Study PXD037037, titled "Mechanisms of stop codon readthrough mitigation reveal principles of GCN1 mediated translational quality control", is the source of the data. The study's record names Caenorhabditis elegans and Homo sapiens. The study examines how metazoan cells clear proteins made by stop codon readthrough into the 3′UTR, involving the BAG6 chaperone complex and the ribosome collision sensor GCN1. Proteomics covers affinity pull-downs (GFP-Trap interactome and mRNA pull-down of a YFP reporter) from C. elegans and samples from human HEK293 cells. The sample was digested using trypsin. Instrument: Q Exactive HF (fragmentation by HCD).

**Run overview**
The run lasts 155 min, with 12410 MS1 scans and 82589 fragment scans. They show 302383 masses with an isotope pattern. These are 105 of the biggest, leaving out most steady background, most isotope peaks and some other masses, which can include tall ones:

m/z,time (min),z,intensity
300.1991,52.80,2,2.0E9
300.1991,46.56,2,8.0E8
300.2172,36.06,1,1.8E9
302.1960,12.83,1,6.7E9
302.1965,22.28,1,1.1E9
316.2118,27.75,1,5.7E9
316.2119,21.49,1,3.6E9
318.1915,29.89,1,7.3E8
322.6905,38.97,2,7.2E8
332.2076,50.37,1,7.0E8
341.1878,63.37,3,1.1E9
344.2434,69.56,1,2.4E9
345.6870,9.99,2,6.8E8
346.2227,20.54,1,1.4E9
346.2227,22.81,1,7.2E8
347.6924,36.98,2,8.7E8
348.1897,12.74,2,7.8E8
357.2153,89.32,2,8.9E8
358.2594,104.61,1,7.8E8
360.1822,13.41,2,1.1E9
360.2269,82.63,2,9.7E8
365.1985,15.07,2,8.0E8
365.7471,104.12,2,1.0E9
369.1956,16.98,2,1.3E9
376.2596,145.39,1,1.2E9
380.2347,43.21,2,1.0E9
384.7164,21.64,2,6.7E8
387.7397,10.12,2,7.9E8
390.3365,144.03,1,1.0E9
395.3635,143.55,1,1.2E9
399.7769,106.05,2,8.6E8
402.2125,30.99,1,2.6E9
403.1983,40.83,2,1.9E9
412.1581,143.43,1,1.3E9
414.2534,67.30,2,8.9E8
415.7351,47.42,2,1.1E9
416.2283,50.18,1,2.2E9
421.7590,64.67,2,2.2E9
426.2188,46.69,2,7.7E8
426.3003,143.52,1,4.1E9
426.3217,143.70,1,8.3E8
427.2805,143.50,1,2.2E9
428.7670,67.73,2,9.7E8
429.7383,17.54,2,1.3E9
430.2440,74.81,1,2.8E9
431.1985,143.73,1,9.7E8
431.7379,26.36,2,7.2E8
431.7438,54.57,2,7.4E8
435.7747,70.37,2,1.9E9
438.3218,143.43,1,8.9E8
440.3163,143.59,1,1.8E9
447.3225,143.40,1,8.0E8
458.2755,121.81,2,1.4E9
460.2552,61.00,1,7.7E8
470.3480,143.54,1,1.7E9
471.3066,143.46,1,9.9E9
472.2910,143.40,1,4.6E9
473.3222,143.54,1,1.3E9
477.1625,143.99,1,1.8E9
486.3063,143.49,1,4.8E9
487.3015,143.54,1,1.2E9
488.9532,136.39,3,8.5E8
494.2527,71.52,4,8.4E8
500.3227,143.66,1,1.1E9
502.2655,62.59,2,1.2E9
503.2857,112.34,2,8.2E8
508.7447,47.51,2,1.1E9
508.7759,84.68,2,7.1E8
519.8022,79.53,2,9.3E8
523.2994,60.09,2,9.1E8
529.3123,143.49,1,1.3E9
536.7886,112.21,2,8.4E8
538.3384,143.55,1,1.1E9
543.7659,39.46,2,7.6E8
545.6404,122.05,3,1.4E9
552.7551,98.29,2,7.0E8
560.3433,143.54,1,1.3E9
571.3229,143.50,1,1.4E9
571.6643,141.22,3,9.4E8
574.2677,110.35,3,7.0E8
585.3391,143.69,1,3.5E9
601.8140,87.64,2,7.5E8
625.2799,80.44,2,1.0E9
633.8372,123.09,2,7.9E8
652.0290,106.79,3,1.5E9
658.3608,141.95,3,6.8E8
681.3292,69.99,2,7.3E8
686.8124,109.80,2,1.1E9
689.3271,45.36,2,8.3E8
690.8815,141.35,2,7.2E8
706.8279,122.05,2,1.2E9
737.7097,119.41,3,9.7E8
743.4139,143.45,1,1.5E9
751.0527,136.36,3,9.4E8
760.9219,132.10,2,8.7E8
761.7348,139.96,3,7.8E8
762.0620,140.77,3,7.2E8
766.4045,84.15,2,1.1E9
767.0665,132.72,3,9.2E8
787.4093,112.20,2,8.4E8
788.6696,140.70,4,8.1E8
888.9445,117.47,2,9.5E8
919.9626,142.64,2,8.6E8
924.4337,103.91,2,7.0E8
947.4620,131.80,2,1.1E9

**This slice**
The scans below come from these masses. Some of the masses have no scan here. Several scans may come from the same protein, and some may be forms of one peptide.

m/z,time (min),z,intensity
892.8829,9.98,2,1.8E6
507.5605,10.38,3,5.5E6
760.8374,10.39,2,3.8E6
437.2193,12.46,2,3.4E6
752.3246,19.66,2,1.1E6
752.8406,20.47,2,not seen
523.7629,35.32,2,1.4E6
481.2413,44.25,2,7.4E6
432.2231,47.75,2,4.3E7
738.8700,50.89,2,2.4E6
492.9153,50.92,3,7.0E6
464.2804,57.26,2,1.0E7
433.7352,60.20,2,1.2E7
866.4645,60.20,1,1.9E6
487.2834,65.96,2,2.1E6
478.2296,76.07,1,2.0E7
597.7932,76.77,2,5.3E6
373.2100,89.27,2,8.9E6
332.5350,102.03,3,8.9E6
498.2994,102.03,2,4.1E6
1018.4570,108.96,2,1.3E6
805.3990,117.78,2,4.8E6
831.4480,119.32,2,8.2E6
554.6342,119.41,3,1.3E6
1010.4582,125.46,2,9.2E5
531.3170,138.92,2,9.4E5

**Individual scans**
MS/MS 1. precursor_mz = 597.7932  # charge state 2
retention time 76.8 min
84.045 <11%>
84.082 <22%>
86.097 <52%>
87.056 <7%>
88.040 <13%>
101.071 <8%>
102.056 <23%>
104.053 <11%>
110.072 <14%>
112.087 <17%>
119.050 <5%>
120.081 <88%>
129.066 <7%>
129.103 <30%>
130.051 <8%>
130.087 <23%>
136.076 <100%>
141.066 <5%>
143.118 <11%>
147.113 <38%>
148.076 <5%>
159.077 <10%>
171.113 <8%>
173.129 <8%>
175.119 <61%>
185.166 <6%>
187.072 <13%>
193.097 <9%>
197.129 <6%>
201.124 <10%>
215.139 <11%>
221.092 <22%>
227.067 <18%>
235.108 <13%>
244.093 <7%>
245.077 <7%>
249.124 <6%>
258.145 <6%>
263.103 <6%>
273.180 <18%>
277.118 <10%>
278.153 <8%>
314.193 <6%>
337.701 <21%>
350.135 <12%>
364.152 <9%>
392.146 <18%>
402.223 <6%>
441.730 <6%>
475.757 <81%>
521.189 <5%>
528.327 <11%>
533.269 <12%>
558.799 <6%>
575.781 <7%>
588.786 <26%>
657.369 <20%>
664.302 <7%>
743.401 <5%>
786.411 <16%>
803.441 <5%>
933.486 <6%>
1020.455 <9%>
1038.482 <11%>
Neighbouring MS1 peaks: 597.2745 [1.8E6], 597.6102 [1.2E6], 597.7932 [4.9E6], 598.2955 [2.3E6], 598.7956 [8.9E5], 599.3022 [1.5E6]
Best match: [+42.0106]-SDFEETIRR (very strong, 99%)
Protein: Dynein light chain roadblock (dyrb-1, Q22752)
Peak annotations:
- y1, 175.119
- y4²⁺, 273.180
- y5²⁺, 337.701
- y6, 803.441
- y6²⁺, 402.223
- y7²⁺, 475.757
- y8²⁺, 533.269
- b1, 130.051
- b2, 245.077
- b3, 392.146
- b4, 521.189
- y2-NH3, 314.193
- y4-NH3, 528.327
- y5-NH3, 657.369
- y6-NH3, 786.411
- y7-NH3, 933.486
- b2-H2O, 227.067
- a1, 102.056
- a3, 364.152
- precursor-H2O²⁺, 588.786
- internal-TI-H2O, 197.129
- internal-TI, 215.139
- internal-DF-CO, 235.108
- internal-FE-CO, 249.124
- internal-DF, 263.103
- internal-FE, 277.118
- imm E-H2O, 84.045
- imm L/I, 86.097
- imm D, 88.040
- imm R-NH3, 112.087
- imm F, 120.081

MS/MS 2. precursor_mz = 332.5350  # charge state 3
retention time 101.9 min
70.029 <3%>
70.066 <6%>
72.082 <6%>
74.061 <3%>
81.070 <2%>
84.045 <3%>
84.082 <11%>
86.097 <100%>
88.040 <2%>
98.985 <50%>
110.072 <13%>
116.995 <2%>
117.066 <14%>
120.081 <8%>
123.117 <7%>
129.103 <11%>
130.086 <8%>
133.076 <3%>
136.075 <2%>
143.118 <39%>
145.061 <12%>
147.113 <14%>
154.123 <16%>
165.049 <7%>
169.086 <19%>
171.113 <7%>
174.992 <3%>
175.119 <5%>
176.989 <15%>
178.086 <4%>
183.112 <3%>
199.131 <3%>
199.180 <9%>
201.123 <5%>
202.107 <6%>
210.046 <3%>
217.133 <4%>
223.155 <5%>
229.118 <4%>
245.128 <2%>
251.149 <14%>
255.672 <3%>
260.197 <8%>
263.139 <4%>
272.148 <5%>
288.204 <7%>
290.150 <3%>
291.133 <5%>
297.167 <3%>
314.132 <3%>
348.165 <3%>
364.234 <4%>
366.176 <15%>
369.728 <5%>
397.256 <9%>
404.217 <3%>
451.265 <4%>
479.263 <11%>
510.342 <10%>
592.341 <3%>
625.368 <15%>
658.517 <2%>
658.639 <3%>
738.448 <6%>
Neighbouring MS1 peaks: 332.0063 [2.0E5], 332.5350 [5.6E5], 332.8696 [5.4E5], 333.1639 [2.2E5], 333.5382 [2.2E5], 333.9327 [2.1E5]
Best match: SGLLDIHLK (very strong, 99%)
Protein: Chondroitin sulfate proteoglycan 4 (cpg-24, Q8WSN8)
Peak annotations:
- y1, 147.113
- y1²⁺, 74.061
- y2, 260.197
- y3, 397.256
- y3²⁺, 199.131
- y4, 510.342
- y4²⁺, 255.672
- y5, 625.368
- y6, 738.448
- y6²⁺, 369.728
- b2, 145.061
- y1-H2O, 129.103
- y1-NH3, 130.086
- a2, 117.066
- internal-IHL, 364.234
- internal-DIH, 366.176
- internal-LDIH, 479.263
- imm K-NH3, 84.082
- imm L/I, 86.097
- imm D, 88.040
- imm H, 110.072

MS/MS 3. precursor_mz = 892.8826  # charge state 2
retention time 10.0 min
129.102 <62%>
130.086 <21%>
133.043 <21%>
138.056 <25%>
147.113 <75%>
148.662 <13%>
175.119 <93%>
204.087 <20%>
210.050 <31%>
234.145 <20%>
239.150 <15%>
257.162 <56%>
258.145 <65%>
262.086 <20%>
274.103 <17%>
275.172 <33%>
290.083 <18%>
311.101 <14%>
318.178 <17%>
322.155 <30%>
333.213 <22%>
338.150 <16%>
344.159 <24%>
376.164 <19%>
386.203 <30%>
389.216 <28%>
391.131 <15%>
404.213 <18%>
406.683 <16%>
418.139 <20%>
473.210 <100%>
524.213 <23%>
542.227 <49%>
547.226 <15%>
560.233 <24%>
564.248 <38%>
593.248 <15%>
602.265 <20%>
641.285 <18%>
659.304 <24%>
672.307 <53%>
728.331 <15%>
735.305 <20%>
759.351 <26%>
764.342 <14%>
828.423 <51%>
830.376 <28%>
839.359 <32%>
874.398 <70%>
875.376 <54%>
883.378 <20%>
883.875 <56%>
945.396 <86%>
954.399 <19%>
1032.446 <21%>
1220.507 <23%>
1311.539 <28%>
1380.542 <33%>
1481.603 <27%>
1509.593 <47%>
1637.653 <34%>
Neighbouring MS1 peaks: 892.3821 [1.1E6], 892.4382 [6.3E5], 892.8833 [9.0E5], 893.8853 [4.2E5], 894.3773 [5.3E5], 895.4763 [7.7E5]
Best match: RSNDAQSADSSTC[+57.0215]EQK picked at isotope +1 (very strong, 99%)
Protein: Host cell factor homolog hcf-1 (hcf-1, G5EC23)
Peak annotations:
- y1, 147.113
- y2, 275.172
- y3, 404.213
- y4, 564.248
- y7, 839.359
- y8, 954.399
- y12, 1311.539
- b4, 473.210
- b6, 672.307
- b7, 759.351
- b8, 830.376
- b9, 945.396
- b10, 1032.446
- b11²⁺, 560.233
- b12, 1220.507
- b13, 1380.542
- b14, 1509.593
- b15, 1637.653
- y1-H2O, 129.102
- y1-NH3, 130.086
- y2-H2O, 257.162
- y2-NH3, 258.145
- y3-H2O, 386.203
- y4-NH3, 547.226
- y6-NH3, 735.305
- b8-H2O²⁺, 406.683
- a14, 1481.603
- precursor-H2O²⁺, 883.378
- precursor-NH3²⁺, 883.875
- internal-TC[+57.0215], 262.086
- internal-SAD, 274.103
- internal-C[+57.0215]E, 290.083
- internal-TC[+57.0215]E, 391.131
- internal-C[+57.0215]EQ, 418.139
- imm C(cam), 133.043

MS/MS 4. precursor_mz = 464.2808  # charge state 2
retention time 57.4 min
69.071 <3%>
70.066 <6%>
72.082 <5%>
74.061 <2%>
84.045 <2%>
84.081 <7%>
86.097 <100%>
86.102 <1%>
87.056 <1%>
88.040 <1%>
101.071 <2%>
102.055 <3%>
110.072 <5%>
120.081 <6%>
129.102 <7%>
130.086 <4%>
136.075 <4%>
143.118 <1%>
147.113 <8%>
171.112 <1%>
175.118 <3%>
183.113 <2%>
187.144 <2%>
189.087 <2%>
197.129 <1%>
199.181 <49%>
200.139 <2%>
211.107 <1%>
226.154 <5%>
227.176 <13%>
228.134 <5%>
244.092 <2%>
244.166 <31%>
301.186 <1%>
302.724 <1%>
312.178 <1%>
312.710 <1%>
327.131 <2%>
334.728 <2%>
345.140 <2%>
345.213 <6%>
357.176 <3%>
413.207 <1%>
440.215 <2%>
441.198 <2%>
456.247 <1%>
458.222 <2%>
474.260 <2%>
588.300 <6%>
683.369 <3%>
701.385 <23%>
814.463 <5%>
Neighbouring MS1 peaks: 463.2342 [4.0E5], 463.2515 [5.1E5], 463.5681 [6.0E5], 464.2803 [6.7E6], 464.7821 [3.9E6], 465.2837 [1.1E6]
Best match: IILNETPK (very strong, 99%)
Protein: Chondroitin sulfate proteoglycan 4 (cpg-24, Q8WSN8)
Peak annotations:
- y1, 147.113
- y2, 244.166
- y3, 345.213
- y4, 474.260
- y5, 588.300
- y6, 701.385
- y7, 814.463
- b2, 227.176
- y1-H2O, 129.102
- y1-NH3, 130.086
- y2-H2O, 226.154
- y4-H2O, 456.247
- y6-H2O, 683.369
- a2, 199.181
- internal-LN-CO, 200.139
- internal-LN, 228.134
- internal-NE, 244.092
- internal-NET-H2O, 327.131
- internal-NET, 345.140
- internal-LNE, 357.176
- internal-LNET, 458.222
- imm P, 70.066
- imm T, 74.061
- imm E-H2O, 84.045
- imm K-NH3, 84.081
- imm L/I, 86.097
- imm N, 87.056
- imm E, 102.055

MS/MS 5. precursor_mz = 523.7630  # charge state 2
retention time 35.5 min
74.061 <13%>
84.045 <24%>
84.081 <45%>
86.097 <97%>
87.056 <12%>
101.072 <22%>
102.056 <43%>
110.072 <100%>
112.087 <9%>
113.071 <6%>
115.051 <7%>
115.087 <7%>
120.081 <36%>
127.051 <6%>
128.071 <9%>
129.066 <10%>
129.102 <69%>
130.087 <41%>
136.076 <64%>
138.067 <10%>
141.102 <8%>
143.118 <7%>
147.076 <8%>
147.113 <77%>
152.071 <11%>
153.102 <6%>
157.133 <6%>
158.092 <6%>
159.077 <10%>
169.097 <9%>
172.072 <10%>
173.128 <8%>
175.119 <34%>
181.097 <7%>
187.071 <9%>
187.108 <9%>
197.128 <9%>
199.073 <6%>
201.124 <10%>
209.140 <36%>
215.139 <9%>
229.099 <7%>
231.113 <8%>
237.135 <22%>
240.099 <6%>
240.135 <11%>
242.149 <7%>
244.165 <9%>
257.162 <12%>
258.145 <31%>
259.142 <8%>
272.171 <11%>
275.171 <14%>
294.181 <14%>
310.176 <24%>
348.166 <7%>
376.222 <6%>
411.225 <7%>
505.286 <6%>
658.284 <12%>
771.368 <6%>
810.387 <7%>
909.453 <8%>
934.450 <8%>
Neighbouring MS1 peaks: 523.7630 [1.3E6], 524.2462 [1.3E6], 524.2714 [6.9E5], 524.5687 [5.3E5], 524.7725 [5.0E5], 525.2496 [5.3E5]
Best match: HVEYELEK (very strong, 99%)
Protein: Glutathione synthetase (gss-1, Q21549)
Peak annotations:
- y1, 147.113
- y6, 810.387
- y7, 909.453
- b2, 237.135
- b5, 658.284
- b6, 771.368
- y1-H2O, 129.102
- y1-NH3, 130.087
- y2-H2O, 258.145
- b3-H2O, 348.166
- a2, 209.140
- imm E-H2O, 84.045
- imm K-NH3, 84.081
- imm L/I, 86.097
- imm E, 102.056
- imm H, 110.072
- imm Y, 136.076

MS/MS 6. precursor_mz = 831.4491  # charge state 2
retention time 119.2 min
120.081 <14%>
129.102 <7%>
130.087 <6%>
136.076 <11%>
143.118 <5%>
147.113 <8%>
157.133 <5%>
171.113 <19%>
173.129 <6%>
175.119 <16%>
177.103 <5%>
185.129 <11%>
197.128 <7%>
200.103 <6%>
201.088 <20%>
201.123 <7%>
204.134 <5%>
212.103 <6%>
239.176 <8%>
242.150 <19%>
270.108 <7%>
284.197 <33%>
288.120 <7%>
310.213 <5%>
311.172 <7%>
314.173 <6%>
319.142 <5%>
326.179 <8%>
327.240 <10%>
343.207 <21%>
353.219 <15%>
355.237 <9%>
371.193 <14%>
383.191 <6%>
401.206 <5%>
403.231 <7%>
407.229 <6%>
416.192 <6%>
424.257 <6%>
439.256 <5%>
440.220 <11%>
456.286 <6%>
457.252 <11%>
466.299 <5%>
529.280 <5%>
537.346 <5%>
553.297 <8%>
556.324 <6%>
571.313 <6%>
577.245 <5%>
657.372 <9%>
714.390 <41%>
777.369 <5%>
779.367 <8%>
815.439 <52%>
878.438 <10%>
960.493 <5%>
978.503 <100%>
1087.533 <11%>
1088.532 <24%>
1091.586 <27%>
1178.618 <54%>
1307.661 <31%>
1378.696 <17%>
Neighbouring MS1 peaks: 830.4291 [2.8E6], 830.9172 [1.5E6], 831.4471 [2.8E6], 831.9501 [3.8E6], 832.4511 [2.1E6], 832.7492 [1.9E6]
Best match: LGLAESIYTGTVNPAR (very strong, 99%)
Protein: Chondroitin sulfate proteoglycan 4 (cpg-24, Q8WSN8)
Peak annotations:
- y1, 175.119
- y3, 343.207
- y4, 457.252
- y5, 556.324
- y6, 657.372
- y7, 714.390
- y8, 815.439
- y9, 978.503
- y10, 1091.586
- y11, 1178.618
- y12, 1307.661
- y13, 1378.696
- b2, 171.113
- b3, 284.197
- b4, 355.237
- b6, 571.313
- y3-NH3, 326.179
- y9-H2O, 960.493
- b6-H2O, 553.297
- a2, 143.118
- a4, 327.240
- internal-LA-CO, 157.133
- internal-SI-CO, 173.129
- internal-LA, 185.129
- internal-AE, 201.088
- internal-SI, 201.123
- internal-NP, 212.103
- internal-GLA, 242.150
- internal-AES-H2O, 270.108
- internal-AES, 288.120
- internal-VNP, 311.172
- internal-LAE, 314.173
- internal-GLAE, 371.193
- internal-LAES, 401.206
- imm Y, 136.076

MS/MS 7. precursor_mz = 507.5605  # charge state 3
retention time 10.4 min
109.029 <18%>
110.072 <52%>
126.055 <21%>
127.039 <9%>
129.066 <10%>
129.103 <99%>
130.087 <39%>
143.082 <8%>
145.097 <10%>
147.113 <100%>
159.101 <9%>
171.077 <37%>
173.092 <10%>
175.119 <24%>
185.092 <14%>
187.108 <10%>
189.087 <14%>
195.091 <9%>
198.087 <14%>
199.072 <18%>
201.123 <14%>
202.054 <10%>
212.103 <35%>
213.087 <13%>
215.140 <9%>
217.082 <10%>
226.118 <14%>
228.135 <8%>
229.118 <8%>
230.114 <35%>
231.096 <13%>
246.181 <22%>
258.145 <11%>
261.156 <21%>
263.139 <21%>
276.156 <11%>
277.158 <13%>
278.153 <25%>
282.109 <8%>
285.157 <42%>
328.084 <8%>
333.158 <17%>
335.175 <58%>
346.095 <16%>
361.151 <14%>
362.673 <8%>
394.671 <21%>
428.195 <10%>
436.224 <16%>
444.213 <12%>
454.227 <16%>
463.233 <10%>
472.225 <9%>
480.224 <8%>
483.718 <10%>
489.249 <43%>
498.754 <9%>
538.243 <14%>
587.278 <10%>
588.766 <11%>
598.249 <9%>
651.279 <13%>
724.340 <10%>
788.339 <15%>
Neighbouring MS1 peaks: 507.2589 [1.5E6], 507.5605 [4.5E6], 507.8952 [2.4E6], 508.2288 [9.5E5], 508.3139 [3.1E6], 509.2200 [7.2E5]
Best match: QSETSTVHNM[+15.9949]ENK (very strong, 99%)
Protein: HMG box domain-containing protein (penr-1, O16487)
Peak annotations:
- y1, 147.113
- y2, 261.156
- y5, 651.279
- y6, 788.339
- y6²⁺, 394.671
- y7²⁺, 444.213
- y9²⁺, 538.243
- y10²⁺, 588.766
- y1-H2O, 129.103
- y1-NH3, 130.087
- y5-CH4SO, 587.278
- y6-CH4SO, 724.340
- y6-CH4SO²⁺, 362.673
- b2-H2O, 198.087
- b2-NH3, 199.072
- b9-H2O²⁺, 483.718
- imm H, 110.072

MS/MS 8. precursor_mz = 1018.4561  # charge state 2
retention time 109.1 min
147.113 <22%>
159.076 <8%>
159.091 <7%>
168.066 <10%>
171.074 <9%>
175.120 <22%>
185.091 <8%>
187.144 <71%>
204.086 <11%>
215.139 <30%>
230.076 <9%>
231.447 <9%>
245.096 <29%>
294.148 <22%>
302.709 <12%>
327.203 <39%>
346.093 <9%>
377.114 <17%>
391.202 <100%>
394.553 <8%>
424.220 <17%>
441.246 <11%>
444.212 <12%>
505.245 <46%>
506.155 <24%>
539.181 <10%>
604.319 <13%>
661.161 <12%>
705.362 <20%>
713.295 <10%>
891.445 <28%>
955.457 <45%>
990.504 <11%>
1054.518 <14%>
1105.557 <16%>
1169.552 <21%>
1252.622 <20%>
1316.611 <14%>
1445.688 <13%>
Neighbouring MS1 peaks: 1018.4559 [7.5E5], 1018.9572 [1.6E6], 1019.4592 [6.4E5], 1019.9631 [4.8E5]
Best match: TINDM[+15.9949]EFDVSYTVNPM[+15.9949]K (very strong, 99%)
Protein: Chondroitin sulfate proteoglycan 4 (cpg-24, Q8WSN8)
Peak annotations:
- y1, 147.113
- y2, 294.148
- y3, 391.202
- y4, 505.245
- y5, 604.319
- y6, 705.362
- y8, 955.457
- y9, 1054.518
- y10, 1169.552
- y11, 1316.611
- b2, 215.139
- b4, 444.212
- y3-CH4SO, 327.203
- y4-CH4SO, 441.246
- y10-CH4SO, 1105.557
- y11-CH4SO, 1252.622
- a2, 187.144
- internal-ND, 230.076
- internal-PM[+15.9949], 245.096
- internal-NDM[+15.9949], 377.114
- internal-NDM[+15.9949]E, 506.155
- internal-DM[+15.9949]EF, 539.181

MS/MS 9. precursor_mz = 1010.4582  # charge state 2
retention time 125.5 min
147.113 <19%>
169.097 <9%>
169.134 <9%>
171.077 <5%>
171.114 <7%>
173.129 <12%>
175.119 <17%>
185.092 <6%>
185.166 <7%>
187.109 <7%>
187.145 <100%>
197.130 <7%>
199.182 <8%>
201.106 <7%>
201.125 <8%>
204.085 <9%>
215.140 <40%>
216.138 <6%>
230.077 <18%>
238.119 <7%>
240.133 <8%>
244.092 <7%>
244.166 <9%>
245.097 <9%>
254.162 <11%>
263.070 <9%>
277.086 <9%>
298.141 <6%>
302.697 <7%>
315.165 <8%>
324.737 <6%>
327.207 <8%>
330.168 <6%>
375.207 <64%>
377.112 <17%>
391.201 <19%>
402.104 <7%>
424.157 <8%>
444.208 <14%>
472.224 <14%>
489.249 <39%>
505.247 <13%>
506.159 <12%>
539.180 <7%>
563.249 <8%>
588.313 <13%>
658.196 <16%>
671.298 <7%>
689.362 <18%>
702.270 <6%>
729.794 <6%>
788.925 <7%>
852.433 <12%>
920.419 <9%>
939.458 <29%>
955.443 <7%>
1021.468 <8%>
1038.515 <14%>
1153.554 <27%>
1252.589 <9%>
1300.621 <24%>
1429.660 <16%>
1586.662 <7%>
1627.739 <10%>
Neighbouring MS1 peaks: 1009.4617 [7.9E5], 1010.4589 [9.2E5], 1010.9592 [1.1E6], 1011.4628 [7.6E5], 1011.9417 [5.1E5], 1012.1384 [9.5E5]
Against scan 8, this peptide measures about 16.00 Da lighter. Shared peaks include that scan's b2, b4 and y1. Moved by the same mass: scan 8's y3 to 375.207, y4 to 489.249, y5 to 588.313, y6 to 689.362, y8 to 939.458.
Best match: TINDM[+15.9949]EFDVSYTVNPMK (very strong, 99%)
Protein: Chondroitin sulfate proteoglycan 4 (cpg-24, Q8WSN8)
Peak annotations:
- y1, 147.113
- y3, 375.207
- y4, 489.249
- y5, 588.313
- y6, 689.362
- y7, 852.433
- y8, 939.458
- y9, 1038.515
- y10, 1153.554
- y11, 1300.621
- y12, 1429.660
- b2, 215.140
- b4, 444.208
- y4-NH3, 472.224
- b2-H2O, 197.130
- b6-H2O, 702.270
- a2, 187.145
- internal-VS-H2O, 169.097
- internal-TV-CO, 173.129
- internal-VS, 187.109
- internal-TV, 201.125
- internal-ND, 230.077
- internal-DM[+15.9949], 263.070
- internal-M[+15.9949]E, 277.086
- internal-TVN, 315.165
- internal-NDM[+15.9949], 377.112
- internal-DM[+15.9949]EF, 539.180

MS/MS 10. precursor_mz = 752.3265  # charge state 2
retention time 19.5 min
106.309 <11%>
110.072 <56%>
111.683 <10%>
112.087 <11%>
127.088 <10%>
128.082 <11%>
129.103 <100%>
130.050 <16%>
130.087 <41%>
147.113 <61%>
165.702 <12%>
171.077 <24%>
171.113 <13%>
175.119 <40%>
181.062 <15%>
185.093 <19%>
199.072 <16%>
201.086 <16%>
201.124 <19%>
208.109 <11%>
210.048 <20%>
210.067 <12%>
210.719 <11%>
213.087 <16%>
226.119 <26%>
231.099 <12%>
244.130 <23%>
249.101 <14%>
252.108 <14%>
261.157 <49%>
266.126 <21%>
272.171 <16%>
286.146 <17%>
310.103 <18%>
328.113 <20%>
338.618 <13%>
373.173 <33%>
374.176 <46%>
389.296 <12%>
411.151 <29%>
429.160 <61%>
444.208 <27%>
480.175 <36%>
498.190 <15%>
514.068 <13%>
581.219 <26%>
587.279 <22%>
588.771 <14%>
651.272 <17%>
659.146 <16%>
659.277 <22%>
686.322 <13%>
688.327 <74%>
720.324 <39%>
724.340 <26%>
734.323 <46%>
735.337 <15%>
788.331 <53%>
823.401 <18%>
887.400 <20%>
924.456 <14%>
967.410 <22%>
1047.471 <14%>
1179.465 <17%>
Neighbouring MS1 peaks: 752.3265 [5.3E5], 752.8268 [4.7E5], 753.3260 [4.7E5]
Compared with scan 7, the neutral mass is about 17.02 Da lighter. Shared peaks include scan 7's y1, y2, y5, y6, y7²⁺ and y10²⁺.
Best match: [-17.0265]-QSETSTVHNM[+15.9949]ENK (very strong, 99%)
Protein: HMG box domain-containing protein (penr-1, O16487)
Peak annotations:
- y1, 147.113
- y2, 261.157
- y5, 651.272
- y6, 788.331
- y7, 887.400
- y7²⁺, 444.208
- y10²⁺, 588.771
- b2, 199.072
- b3, 328.113
- b4, 429.160
- b9, 967.410
- y1-H2O, 129.103
- y1-NH3, 130.087
- y2-NH3, 244.130
- y3-NH3, 373.173
- y5-CH4SO, 587.279
- y6-CH4SO, 724.340
- y7-CH4SO, 823.401
- y8-CH4SO, 924.456
- b2-H2O, 181.062
- b3-H2O, 310.103
- b4-H2O, 411.151
- b5-H2O, 498.190
- a2, 171.077
- precursor-CH4SO²⁺, 720.324
- imm H, 110.072

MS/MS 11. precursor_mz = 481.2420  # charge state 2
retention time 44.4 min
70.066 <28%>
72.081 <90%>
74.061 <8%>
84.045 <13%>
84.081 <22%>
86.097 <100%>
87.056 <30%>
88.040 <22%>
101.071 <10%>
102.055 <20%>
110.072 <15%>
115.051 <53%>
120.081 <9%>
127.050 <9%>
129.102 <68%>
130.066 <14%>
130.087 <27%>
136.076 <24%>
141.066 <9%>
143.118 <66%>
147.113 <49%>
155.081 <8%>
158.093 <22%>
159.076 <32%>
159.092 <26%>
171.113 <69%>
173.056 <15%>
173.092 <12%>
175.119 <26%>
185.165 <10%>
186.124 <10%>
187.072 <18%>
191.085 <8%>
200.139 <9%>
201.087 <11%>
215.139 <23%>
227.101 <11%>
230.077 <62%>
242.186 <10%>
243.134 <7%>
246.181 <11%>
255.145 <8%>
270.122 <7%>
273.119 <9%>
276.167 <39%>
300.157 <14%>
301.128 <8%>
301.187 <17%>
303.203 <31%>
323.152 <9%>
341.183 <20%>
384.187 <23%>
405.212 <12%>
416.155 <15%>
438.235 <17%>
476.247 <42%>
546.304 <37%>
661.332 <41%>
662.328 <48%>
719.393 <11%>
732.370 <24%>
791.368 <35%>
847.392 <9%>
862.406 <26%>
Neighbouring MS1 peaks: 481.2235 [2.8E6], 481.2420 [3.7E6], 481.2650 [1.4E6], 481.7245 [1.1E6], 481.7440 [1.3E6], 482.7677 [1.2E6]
Best match: VAEWAETR (very strong, 99%)
Protein: HMG box domain-containing protein (penr-1, O16487)
Peak annotations:
- y1, 175.119
- y2, 276.167
- y3, 405.212
- y4, 476.247
- y5, 662.328
- y6, 791.368
- y7, 862.406
- b2, 171.113
- b3, 300.157
- y1-NH3, 158.093
- y5-NH3²⁺, 323.152
- a2, 143.118
- imm V, 72.081
- imm T, 74.061
- imm E-H2O, 84.045
- imm E, 102.055
- imm W, 159.092

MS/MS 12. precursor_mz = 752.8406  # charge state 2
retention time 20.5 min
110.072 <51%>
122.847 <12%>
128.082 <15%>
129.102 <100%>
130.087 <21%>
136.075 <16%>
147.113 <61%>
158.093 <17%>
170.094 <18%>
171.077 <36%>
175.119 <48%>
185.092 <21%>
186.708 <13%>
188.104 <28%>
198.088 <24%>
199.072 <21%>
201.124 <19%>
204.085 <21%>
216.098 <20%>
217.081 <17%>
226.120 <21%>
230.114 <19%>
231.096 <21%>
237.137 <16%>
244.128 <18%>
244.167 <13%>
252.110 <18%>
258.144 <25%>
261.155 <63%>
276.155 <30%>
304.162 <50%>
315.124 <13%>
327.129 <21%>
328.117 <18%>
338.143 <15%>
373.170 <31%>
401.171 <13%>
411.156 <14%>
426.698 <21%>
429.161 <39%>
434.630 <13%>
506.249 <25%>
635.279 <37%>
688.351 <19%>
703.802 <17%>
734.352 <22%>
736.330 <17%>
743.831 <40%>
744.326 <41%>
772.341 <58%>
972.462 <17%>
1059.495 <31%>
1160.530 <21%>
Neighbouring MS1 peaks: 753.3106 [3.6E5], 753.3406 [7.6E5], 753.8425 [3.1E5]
Relative to scan 7, this peptide measures about 15.99 Da lighter. Shared peaks include that scan's y1 and y2. Shifted by that mass: scan 7's y5 to 635.279, y6 to 772.341.
Best match: QSETSTVHNMENK (very strong, 99%)
Protein: HMG box domain-containing protein (penr-1, O16487)
Peak annotations:
- y1, 147.113
- y2, 261.155
- y5, 635.279
- y6, 772.341
- y8, 972.462
- y9, 1059.495
- y10, 1160.530
- b2, 216.098
- y1-H2O, 129.102
- y1-NH3, 130.087
- y2-NH3, 244.128
- y3-NH3, 373.170
- b2-H2O, 198.088
- b2-NH3, 199.072
- b3-H2O, 327.129
- b3-NH3, 328.117
- b4-NH3, 429.161
- b8-H2O²⁺, 426.698
- a2, 188.104
- precursor-H2O²⁺, 743.831
- precursor-NH3²⁺, 744.326
- internal-TV, 201.124
- internal-SE, 217.081
- internal-ET, 231.096
- internal-HN, 252.110
- imm H, 110.072

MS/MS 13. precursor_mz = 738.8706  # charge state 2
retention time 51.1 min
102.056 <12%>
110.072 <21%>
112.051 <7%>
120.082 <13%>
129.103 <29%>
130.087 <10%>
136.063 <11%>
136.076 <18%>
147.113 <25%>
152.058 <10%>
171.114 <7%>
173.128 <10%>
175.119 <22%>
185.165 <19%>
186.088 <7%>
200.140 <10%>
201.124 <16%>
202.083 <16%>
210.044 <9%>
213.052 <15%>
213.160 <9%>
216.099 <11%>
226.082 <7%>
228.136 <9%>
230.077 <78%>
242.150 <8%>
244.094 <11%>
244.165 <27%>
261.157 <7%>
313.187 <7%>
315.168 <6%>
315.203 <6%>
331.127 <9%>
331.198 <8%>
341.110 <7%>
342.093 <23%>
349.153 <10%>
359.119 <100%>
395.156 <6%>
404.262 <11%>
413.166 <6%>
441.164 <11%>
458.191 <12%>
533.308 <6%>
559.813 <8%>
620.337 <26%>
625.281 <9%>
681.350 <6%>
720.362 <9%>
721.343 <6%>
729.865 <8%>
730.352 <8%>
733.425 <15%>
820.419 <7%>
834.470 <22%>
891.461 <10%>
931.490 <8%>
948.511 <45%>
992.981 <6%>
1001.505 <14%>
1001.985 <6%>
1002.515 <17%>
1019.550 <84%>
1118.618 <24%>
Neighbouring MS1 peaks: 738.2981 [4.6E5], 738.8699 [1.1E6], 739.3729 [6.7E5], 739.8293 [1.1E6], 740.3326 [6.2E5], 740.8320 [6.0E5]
Best match: DNEVANTLSETRK (very strong, 99%)
Protein: Chondroitin sulfate proteoglycan 4 (cpg-24, Q8WSN8)
Peak annotations:
- y1, 147.113
- y3, 404.262
- y4, 533.308
- y5, 620.337
- y6, 733.425
- y7, 834.470
- y8, 948.511
- y9, 1019.550
- y10, 1118.618
- y10²⁺, 559.813
- y12²⁺, 681.350
- b2, 230.077
- b3, 359.119
- b4, 458.191
- y1-H2O, 129.103
- y1-NH3, 130.087
- y8-NH3, 931.490
- y9-NH3, 1002.515
- b2-NH3, 213.052
- b3-H2O, 341.110
- b3-NH3, 342.093
- b4-NH3, 441.164
- a2, 202.083
- a3, 331.127
- precursor-H2O²⁺, 729.865
- precursor-NH3²⁺, 730.352
- internal-VA, 171.114
- internal-LS-CO, 173.128
- internal-AN, 186.088
- internal-LS, 201.124
- internal-NT, 216.099
- internal-NE-H2O, 226.082
- internal-NE, 244.094
- imm E, 102.056

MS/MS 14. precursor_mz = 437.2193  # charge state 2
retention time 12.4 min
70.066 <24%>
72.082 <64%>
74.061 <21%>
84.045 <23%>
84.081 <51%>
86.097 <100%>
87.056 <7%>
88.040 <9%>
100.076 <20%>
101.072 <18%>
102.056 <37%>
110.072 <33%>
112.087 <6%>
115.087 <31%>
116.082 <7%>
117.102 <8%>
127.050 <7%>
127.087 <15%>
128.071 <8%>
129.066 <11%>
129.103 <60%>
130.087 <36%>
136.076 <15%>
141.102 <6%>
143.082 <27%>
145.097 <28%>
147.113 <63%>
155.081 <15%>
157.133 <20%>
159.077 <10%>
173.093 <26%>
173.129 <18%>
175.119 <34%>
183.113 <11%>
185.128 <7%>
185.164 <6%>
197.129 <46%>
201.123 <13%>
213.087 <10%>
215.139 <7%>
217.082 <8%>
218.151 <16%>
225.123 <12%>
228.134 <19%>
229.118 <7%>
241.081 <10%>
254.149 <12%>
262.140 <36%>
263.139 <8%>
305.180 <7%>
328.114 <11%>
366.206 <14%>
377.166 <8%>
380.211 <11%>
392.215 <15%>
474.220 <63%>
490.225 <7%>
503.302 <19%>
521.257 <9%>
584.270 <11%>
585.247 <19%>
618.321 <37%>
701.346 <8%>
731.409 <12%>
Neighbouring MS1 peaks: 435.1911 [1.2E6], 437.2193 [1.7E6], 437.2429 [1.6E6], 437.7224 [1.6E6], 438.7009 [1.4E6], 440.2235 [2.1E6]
Best match: ATVQPDDK (strong, 90%)
Protein: Neprilysin-2 (nep-2, O44857)
Peak annotations:
- y1, 147.113
- y2, 262.140
- y3, 377.166
- y4, 474.220
- y6, 701.346
- b2, 173.093
- y1-H2O, 129.103
- y1-NH3, 130.087
- y5-H2O, 584.270
- y5-NH3, 585.247
- b2-H2O, 155.081
- b3-H2O, 254.149
- a2, 145.097
- internal-PDD, 328.114
- imm P, 70.066
- imm V, 72.082
- imm T, 74.061
- imm Q-NH3, 84.045
- imm K-NH3, 84.081
- imm D, 88.040
- imm Q, 101.072

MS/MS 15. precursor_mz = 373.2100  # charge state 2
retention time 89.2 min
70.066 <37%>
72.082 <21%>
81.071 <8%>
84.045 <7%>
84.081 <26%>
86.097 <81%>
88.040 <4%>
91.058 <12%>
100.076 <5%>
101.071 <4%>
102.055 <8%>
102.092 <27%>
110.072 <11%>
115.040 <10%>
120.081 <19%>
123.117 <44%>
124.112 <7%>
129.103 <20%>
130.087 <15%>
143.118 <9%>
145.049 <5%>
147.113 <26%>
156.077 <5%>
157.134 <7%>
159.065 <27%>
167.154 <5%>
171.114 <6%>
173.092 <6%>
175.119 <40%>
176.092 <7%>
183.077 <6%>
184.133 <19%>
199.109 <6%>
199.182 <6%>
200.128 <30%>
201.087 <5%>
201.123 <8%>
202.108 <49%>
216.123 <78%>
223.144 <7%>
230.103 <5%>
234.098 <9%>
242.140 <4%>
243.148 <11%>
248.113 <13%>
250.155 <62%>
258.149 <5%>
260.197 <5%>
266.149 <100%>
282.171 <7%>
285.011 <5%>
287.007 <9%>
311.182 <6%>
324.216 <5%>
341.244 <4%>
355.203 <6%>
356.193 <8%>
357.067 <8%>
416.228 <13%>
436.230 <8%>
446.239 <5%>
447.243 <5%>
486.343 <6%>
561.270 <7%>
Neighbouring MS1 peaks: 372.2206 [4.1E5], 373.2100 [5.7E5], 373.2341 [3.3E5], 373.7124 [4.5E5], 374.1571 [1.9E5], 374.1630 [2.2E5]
Best match: unidentified

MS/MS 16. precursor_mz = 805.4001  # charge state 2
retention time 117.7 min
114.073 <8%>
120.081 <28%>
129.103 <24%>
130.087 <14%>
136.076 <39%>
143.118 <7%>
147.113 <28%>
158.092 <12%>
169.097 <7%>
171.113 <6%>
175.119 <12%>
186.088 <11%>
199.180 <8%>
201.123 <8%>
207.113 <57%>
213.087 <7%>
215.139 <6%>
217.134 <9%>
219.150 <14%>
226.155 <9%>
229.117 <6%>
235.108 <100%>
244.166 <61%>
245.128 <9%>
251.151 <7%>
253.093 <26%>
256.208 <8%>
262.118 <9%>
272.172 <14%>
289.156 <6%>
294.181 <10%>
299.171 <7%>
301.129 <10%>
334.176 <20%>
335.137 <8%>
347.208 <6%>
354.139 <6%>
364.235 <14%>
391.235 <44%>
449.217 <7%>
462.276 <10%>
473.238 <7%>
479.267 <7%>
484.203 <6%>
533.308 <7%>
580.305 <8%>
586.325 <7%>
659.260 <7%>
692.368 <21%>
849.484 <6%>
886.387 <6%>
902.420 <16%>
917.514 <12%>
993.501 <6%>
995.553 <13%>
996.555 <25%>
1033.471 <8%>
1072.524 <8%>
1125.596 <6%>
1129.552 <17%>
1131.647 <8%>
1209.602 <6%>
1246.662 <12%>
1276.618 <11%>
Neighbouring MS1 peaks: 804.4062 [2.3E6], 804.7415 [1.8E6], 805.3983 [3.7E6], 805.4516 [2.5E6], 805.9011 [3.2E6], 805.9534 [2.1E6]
Best match: AYVFGGLSNDLNDPK (very strong, 99%)
Protein: Host cell factor homolog hcf-1 (hcf-1, G5EC23)
Peak annotations:
- y1, 147.113
- y2, 244.166
- y4, 473.238
- y5, 586.325
- y8, 902.420
- y10, 1072.524
- y11, 1129.552
- y12, 1276.618
- b2, 235.108
- b3, 334.176
- y1-H2O, 129.103
- y1-NH3, 130.087
- y2-H2O, 226.155
- a2, 207.113
- internal-GL-CO, 143.118
- internal-GL, 171.113
- internal-LS, 201.123
- internal-DP, 213.087
- internal-DL, 229.117
- internal-FGG, 262.118
- imm F, 120.081
- imm Y, 136.076
Probable co-eluting peptide: LLHDTIGVVEAAPFK (2+), giving y2 294.181, b3 364.235, y3 391.235, y5 533.308, b5 580.305, b8 849.484, y9 917.514, y11 1131.647, y12 1246.662

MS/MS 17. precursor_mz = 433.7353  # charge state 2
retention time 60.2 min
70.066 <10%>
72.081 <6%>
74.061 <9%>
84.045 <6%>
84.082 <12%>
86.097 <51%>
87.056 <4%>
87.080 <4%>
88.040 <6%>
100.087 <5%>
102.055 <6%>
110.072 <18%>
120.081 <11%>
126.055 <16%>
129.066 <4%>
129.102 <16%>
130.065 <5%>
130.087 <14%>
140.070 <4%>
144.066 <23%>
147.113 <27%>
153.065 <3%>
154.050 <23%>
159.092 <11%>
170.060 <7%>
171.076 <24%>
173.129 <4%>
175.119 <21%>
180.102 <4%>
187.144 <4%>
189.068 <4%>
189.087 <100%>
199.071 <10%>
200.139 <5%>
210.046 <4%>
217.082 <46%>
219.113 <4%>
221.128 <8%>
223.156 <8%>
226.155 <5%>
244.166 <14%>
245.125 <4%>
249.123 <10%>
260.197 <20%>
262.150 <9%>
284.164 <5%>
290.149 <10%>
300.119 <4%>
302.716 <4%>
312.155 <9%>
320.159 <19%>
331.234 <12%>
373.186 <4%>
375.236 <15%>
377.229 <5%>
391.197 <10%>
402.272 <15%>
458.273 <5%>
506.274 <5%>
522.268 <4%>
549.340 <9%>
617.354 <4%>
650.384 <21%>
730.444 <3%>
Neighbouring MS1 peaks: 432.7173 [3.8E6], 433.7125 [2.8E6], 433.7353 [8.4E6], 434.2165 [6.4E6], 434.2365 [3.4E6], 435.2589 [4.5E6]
Best match: SETFAALK (very strong, 99%)
Protein: HMG box domain-containing protein (penr-1, O16487)
Peak annotations:
- y1, 147.113
- y2, 260.197
- y3, 331.234
- y4, 402.272
- y5, 549.340
- y6, 650.384
- b2, 217.082
- y1-H2O, 129.102
- y1-NH3, 130.087
- b2-H2O, 199.071
- b3-H2O, 300.119
- a2, 189.087
- internal-FA, 219.113
- internal-TF-CO, 221.128
- internal-TF, 249.123
- internal-FAA, 290.149
- internal-TFA, 320.159
- internal-TFAA, 391.197
- imm T, 74.061
- imm E-H2O, 84.045
- imm K-NH3, 84.082
- imm L/I, 86.097
- imm E, 102.055
- imm F, 120.081

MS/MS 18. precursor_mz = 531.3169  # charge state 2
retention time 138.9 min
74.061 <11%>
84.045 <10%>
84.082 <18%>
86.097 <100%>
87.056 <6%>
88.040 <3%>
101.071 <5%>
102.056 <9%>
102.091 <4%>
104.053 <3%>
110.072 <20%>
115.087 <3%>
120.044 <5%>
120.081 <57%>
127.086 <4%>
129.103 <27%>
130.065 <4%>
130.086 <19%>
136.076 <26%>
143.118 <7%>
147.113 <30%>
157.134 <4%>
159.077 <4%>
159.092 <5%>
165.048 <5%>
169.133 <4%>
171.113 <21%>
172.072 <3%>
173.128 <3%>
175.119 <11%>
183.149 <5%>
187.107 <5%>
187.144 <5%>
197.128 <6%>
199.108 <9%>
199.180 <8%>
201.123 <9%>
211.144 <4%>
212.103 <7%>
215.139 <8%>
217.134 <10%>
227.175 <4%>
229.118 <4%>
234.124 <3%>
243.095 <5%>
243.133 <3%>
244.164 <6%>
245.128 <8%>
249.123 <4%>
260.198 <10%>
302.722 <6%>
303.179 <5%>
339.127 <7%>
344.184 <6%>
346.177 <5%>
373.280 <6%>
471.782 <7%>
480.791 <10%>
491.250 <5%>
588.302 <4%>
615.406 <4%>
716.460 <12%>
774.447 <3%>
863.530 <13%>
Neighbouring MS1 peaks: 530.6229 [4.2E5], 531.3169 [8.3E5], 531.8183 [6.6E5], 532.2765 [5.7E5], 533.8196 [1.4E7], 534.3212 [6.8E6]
Best match: TPFTLEILK (very strong, 99%)
Protein: Nucleotid_trans domain-containing protein (C06B8.2, G5ECJ3)
Peak annotations:
- y1, 147.113
- y2, 260.198
- y3, 373.280
- y5, 615.406
- y6, 716.460
- y7, 863.530
- y8²⁺, 480.791
- b2, 199.108
- b3, 346.177
- y1-H2O, 129.103
- y1-NH3, 130.086
- y8-H2O²⁺, 471.782
- a1, 74.061
- a2, 171.113
- internal-TL-CO, 187.144
- internal-TL-H2O, 197.128
- internal-IL-CO, 199.180
- internal-TL, 215.139
- internal-PF-CO, 217.134
- internal-IL, 227.175
- internal-LE, 243.133
- internal-PF, 245.128
- internal-FT, 249.123
- internal-TLE, 344.184
- internal-FTLE, 491.250
- internal-PFTLE, 588.302
- imm E-H2O, 84.045
- imm K-NH3, 84.082
- imm L/I, 86.097
- imm E, 102.056
- imm F, 120.081

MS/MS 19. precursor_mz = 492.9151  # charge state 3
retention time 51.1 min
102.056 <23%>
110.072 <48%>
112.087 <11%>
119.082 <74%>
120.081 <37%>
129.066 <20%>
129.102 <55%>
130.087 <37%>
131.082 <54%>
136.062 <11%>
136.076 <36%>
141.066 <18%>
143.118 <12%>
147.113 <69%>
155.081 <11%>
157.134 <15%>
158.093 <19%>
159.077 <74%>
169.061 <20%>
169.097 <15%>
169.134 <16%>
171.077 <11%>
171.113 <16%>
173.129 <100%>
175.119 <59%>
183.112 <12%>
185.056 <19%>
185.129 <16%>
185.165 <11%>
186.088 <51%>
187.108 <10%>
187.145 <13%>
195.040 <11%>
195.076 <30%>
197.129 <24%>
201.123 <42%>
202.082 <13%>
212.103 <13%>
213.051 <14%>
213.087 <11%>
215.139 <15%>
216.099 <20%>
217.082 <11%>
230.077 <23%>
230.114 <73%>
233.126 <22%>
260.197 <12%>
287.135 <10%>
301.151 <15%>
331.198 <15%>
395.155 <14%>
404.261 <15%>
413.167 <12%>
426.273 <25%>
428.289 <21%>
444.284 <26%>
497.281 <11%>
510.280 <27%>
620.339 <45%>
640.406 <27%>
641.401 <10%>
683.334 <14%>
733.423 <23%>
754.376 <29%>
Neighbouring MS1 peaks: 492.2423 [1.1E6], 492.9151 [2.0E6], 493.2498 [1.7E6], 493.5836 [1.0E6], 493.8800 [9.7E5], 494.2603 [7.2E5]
The same neutral mass as scan 13, in a different charge state and at about the same time. The peaks in common include that scan's b2, y1, y3, y5 and y6.
Best match: DNEVANTLSETRK (very strong, 99%)
Protein: Chondroitin sulfate proteoglycan 4 (cpg-24, Q8WSN8)
Peak annotations:
- y1, 147.113
- y3, 404.261
- y5, 620.339
- y6, 733.423
- y9²⁺, 510.280
- b2, 230.077
- y1-H2O, 129.102
- y1-NH3, 130.087
- b2-NH3, 213.051
- a2, 202.082
- imm E, 102.056
- imm R-NH3, 112.087

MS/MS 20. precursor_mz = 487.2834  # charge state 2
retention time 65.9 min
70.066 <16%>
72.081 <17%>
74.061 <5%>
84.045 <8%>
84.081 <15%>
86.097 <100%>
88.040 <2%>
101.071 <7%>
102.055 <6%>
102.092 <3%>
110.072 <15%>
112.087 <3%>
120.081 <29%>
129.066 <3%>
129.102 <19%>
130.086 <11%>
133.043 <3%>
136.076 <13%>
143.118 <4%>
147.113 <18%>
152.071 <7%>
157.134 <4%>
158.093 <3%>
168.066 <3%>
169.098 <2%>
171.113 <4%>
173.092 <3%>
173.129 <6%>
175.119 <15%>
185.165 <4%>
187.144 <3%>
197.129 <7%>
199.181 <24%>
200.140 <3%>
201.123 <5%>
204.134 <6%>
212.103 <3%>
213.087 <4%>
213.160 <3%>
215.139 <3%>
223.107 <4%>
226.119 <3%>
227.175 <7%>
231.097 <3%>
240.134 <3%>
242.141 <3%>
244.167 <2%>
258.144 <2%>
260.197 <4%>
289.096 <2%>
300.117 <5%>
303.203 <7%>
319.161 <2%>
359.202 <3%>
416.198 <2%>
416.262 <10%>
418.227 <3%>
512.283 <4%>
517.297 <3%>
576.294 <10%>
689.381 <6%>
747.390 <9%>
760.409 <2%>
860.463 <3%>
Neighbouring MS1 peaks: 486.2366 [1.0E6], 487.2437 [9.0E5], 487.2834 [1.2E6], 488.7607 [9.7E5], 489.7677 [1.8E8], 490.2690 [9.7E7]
Best match: ILTEVDGVK (very strong, 99%)
Protein: Protein tincar (CELE_K09F5.6, A0A5E4LWH3)
Peak annotations:
- y1, 147.113
- y3, 303.203
- y4, 418.227
- y5, 517.297
- y7, 747.390
- y8, 860.463
- b2, 227.175
- y1-H2O, 129.102
- y1-NH3, 130.086
- a2, 199.181
- imm V, 72.081
- imm T, 74.061
- imm E-H2O, 84.045
- imm K-NH3, 84.081
- imm L/I, 86.097
- imm D, 88.040
- imm E, 102.055

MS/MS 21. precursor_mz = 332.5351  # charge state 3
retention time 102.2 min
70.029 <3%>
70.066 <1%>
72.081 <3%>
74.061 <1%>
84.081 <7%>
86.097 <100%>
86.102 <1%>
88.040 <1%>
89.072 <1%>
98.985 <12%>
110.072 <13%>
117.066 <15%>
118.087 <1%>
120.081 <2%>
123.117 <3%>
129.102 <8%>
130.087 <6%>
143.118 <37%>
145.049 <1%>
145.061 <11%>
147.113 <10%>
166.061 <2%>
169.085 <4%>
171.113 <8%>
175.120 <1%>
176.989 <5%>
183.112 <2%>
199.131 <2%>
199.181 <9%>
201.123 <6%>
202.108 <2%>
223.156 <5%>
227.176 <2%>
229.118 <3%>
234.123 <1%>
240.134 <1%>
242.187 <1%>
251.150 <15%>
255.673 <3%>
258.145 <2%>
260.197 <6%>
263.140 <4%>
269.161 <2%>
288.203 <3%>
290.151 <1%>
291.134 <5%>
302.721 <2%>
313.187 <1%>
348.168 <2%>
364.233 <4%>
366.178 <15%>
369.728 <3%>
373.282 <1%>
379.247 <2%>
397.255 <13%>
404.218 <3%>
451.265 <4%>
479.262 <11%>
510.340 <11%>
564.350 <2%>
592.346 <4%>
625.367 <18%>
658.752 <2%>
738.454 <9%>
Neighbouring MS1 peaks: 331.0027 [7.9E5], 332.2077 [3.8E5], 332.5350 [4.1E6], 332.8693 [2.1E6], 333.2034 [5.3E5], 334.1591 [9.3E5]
The same precursor as scan 2 and at about the same time. The peaks in common include that scan's y2, y3, y3²⁺, y4, y4²⁺, y5, y6 and y6²⁺.
Best match: SGLLDIHLK (very strong, 99%)
Protein: Chondroitin sulfate proteoglycan 4 (cpg-24, Q8WSN8)
Peak annotations:
- y1, 147.113
- y1²⁺, 74.061
- y2, 260.197
- y3, 397.255
- y3²⁺, 199.131
- y4, 510.340
- y4²⁺, 255.673
- y5, 625.367
- y5²⁺, 313.187
- y6, 738.454
- y6²⁺, 369.728
- b2, 145.061
- b3, 258.145
- y1-H2O, 129.102
- y1-NH3, 130.087
- y2-H2O, 242.187
- y3-H2O, 379.247
- b3-H2O, 240.134
- a2, 117.066
- internal-GL-CO, 143.118
- internal-GL, 171.113
- internal-LL-CO, 199.181
- internal-LD-CO, 201.123
- internal-IH-CO, 223.156
- internal-LL, 227.176
- internal-LD, 229.118
- internal-IH, 251.150
- internal-IHL, 364.233
- internal-DIH, 366.178
- internal-LDIH, 479.262
- imm K-NH3, 84.081
- imm L/I, 86.097
- imm D, 88.040
- imm H, 110.072

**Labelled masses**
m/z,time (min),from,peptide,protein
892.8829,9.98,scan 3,RSNDAQSADSSTC[+57.0215]EQK picked at isotope +1,hcf-1
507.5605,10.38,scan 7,QSETSTVHNM[+15.9949]ENK,penr-1
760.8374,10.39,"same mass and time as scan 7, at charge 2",QSETSTVHNM[+15.9949]ENK,penr-1
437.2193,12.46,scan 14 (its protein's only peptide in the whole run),ATVQPDDK,nep-2 (rests on one peptide)
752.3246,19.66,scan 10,[-17.0265]-QSETSTVHNM[+15.9949]ENK,penr-1
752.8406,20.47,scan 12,QSETSTVHNMENK,penr-1
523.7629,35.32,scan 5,HVEYELEK,gss-1
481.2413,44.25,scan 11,VAEWAETR,penr-1
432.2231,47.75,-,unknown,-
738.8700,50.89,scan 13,DNEVANTLSETRK,cpg-24
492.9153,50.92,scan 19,DNEVANTLSETRK,cpg-24
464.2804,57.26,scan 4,IILNETPK,cpg-24
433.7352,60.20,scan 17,SETFAALK,penr-1
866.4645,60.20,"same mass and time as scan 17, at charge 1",SETFAALK,penr-1
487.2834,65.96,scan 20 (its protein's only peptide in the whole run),ILTEVDGVK,Protein tincar (A0A5E4LWH3) (rests on one peptide)
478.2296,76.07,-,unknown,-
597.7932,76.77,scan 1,[+42.0106]-SDFEETIRR,dyrb-1
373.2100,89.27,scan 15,unknown,-
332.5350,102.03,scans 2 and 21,SGLLDIHLK,cpg-24
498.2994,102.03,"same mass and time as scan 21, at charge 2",SGLLDIHLK,cpg-24
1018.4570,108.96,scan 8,TINDM[+15.9949]EFDVSYTVNPM[+15.9949]K,cpg-24
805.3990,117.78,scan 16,AYVFGGLSNDLNDPK,hcf-1
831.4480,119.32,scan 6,LGLAESIYTGTVNPAR,cpg-24
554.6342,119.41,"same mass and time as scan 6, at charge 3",LGLAESIYTGTVNPAR,cpg-24
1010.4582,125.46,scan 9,TINDM[+15.9949]EFDVSYTVNPMK,cpg-24
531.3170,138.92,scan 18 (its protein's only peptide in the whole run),TPFTLEILK,C06B8.2 (rests on one peptide)

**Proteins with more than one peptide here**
- Scans 2, 4, 6, 8, 9, 13, 19 and 21: 5 peptides of Chondroitin sulfate proteoglycan 4 (cpg-24, Q8WSN8). These scans cover residues 17-25, 75-98, 142-158 and 169-181 of its 201 residues.
- Scans 3 and 16: 2 peptides of Host cell factor homolog hcf-1 (hcf-1, G5EC23). These scans cover residues 162-176 and 501-516 of its 782 residues.
- Scans 7, 10, 11, 12 and 17: 3 peptides of HMG box domain-containing protein (penr-1, O16487). These scans cover residues 20-27 and 90-110 of its 317 residues.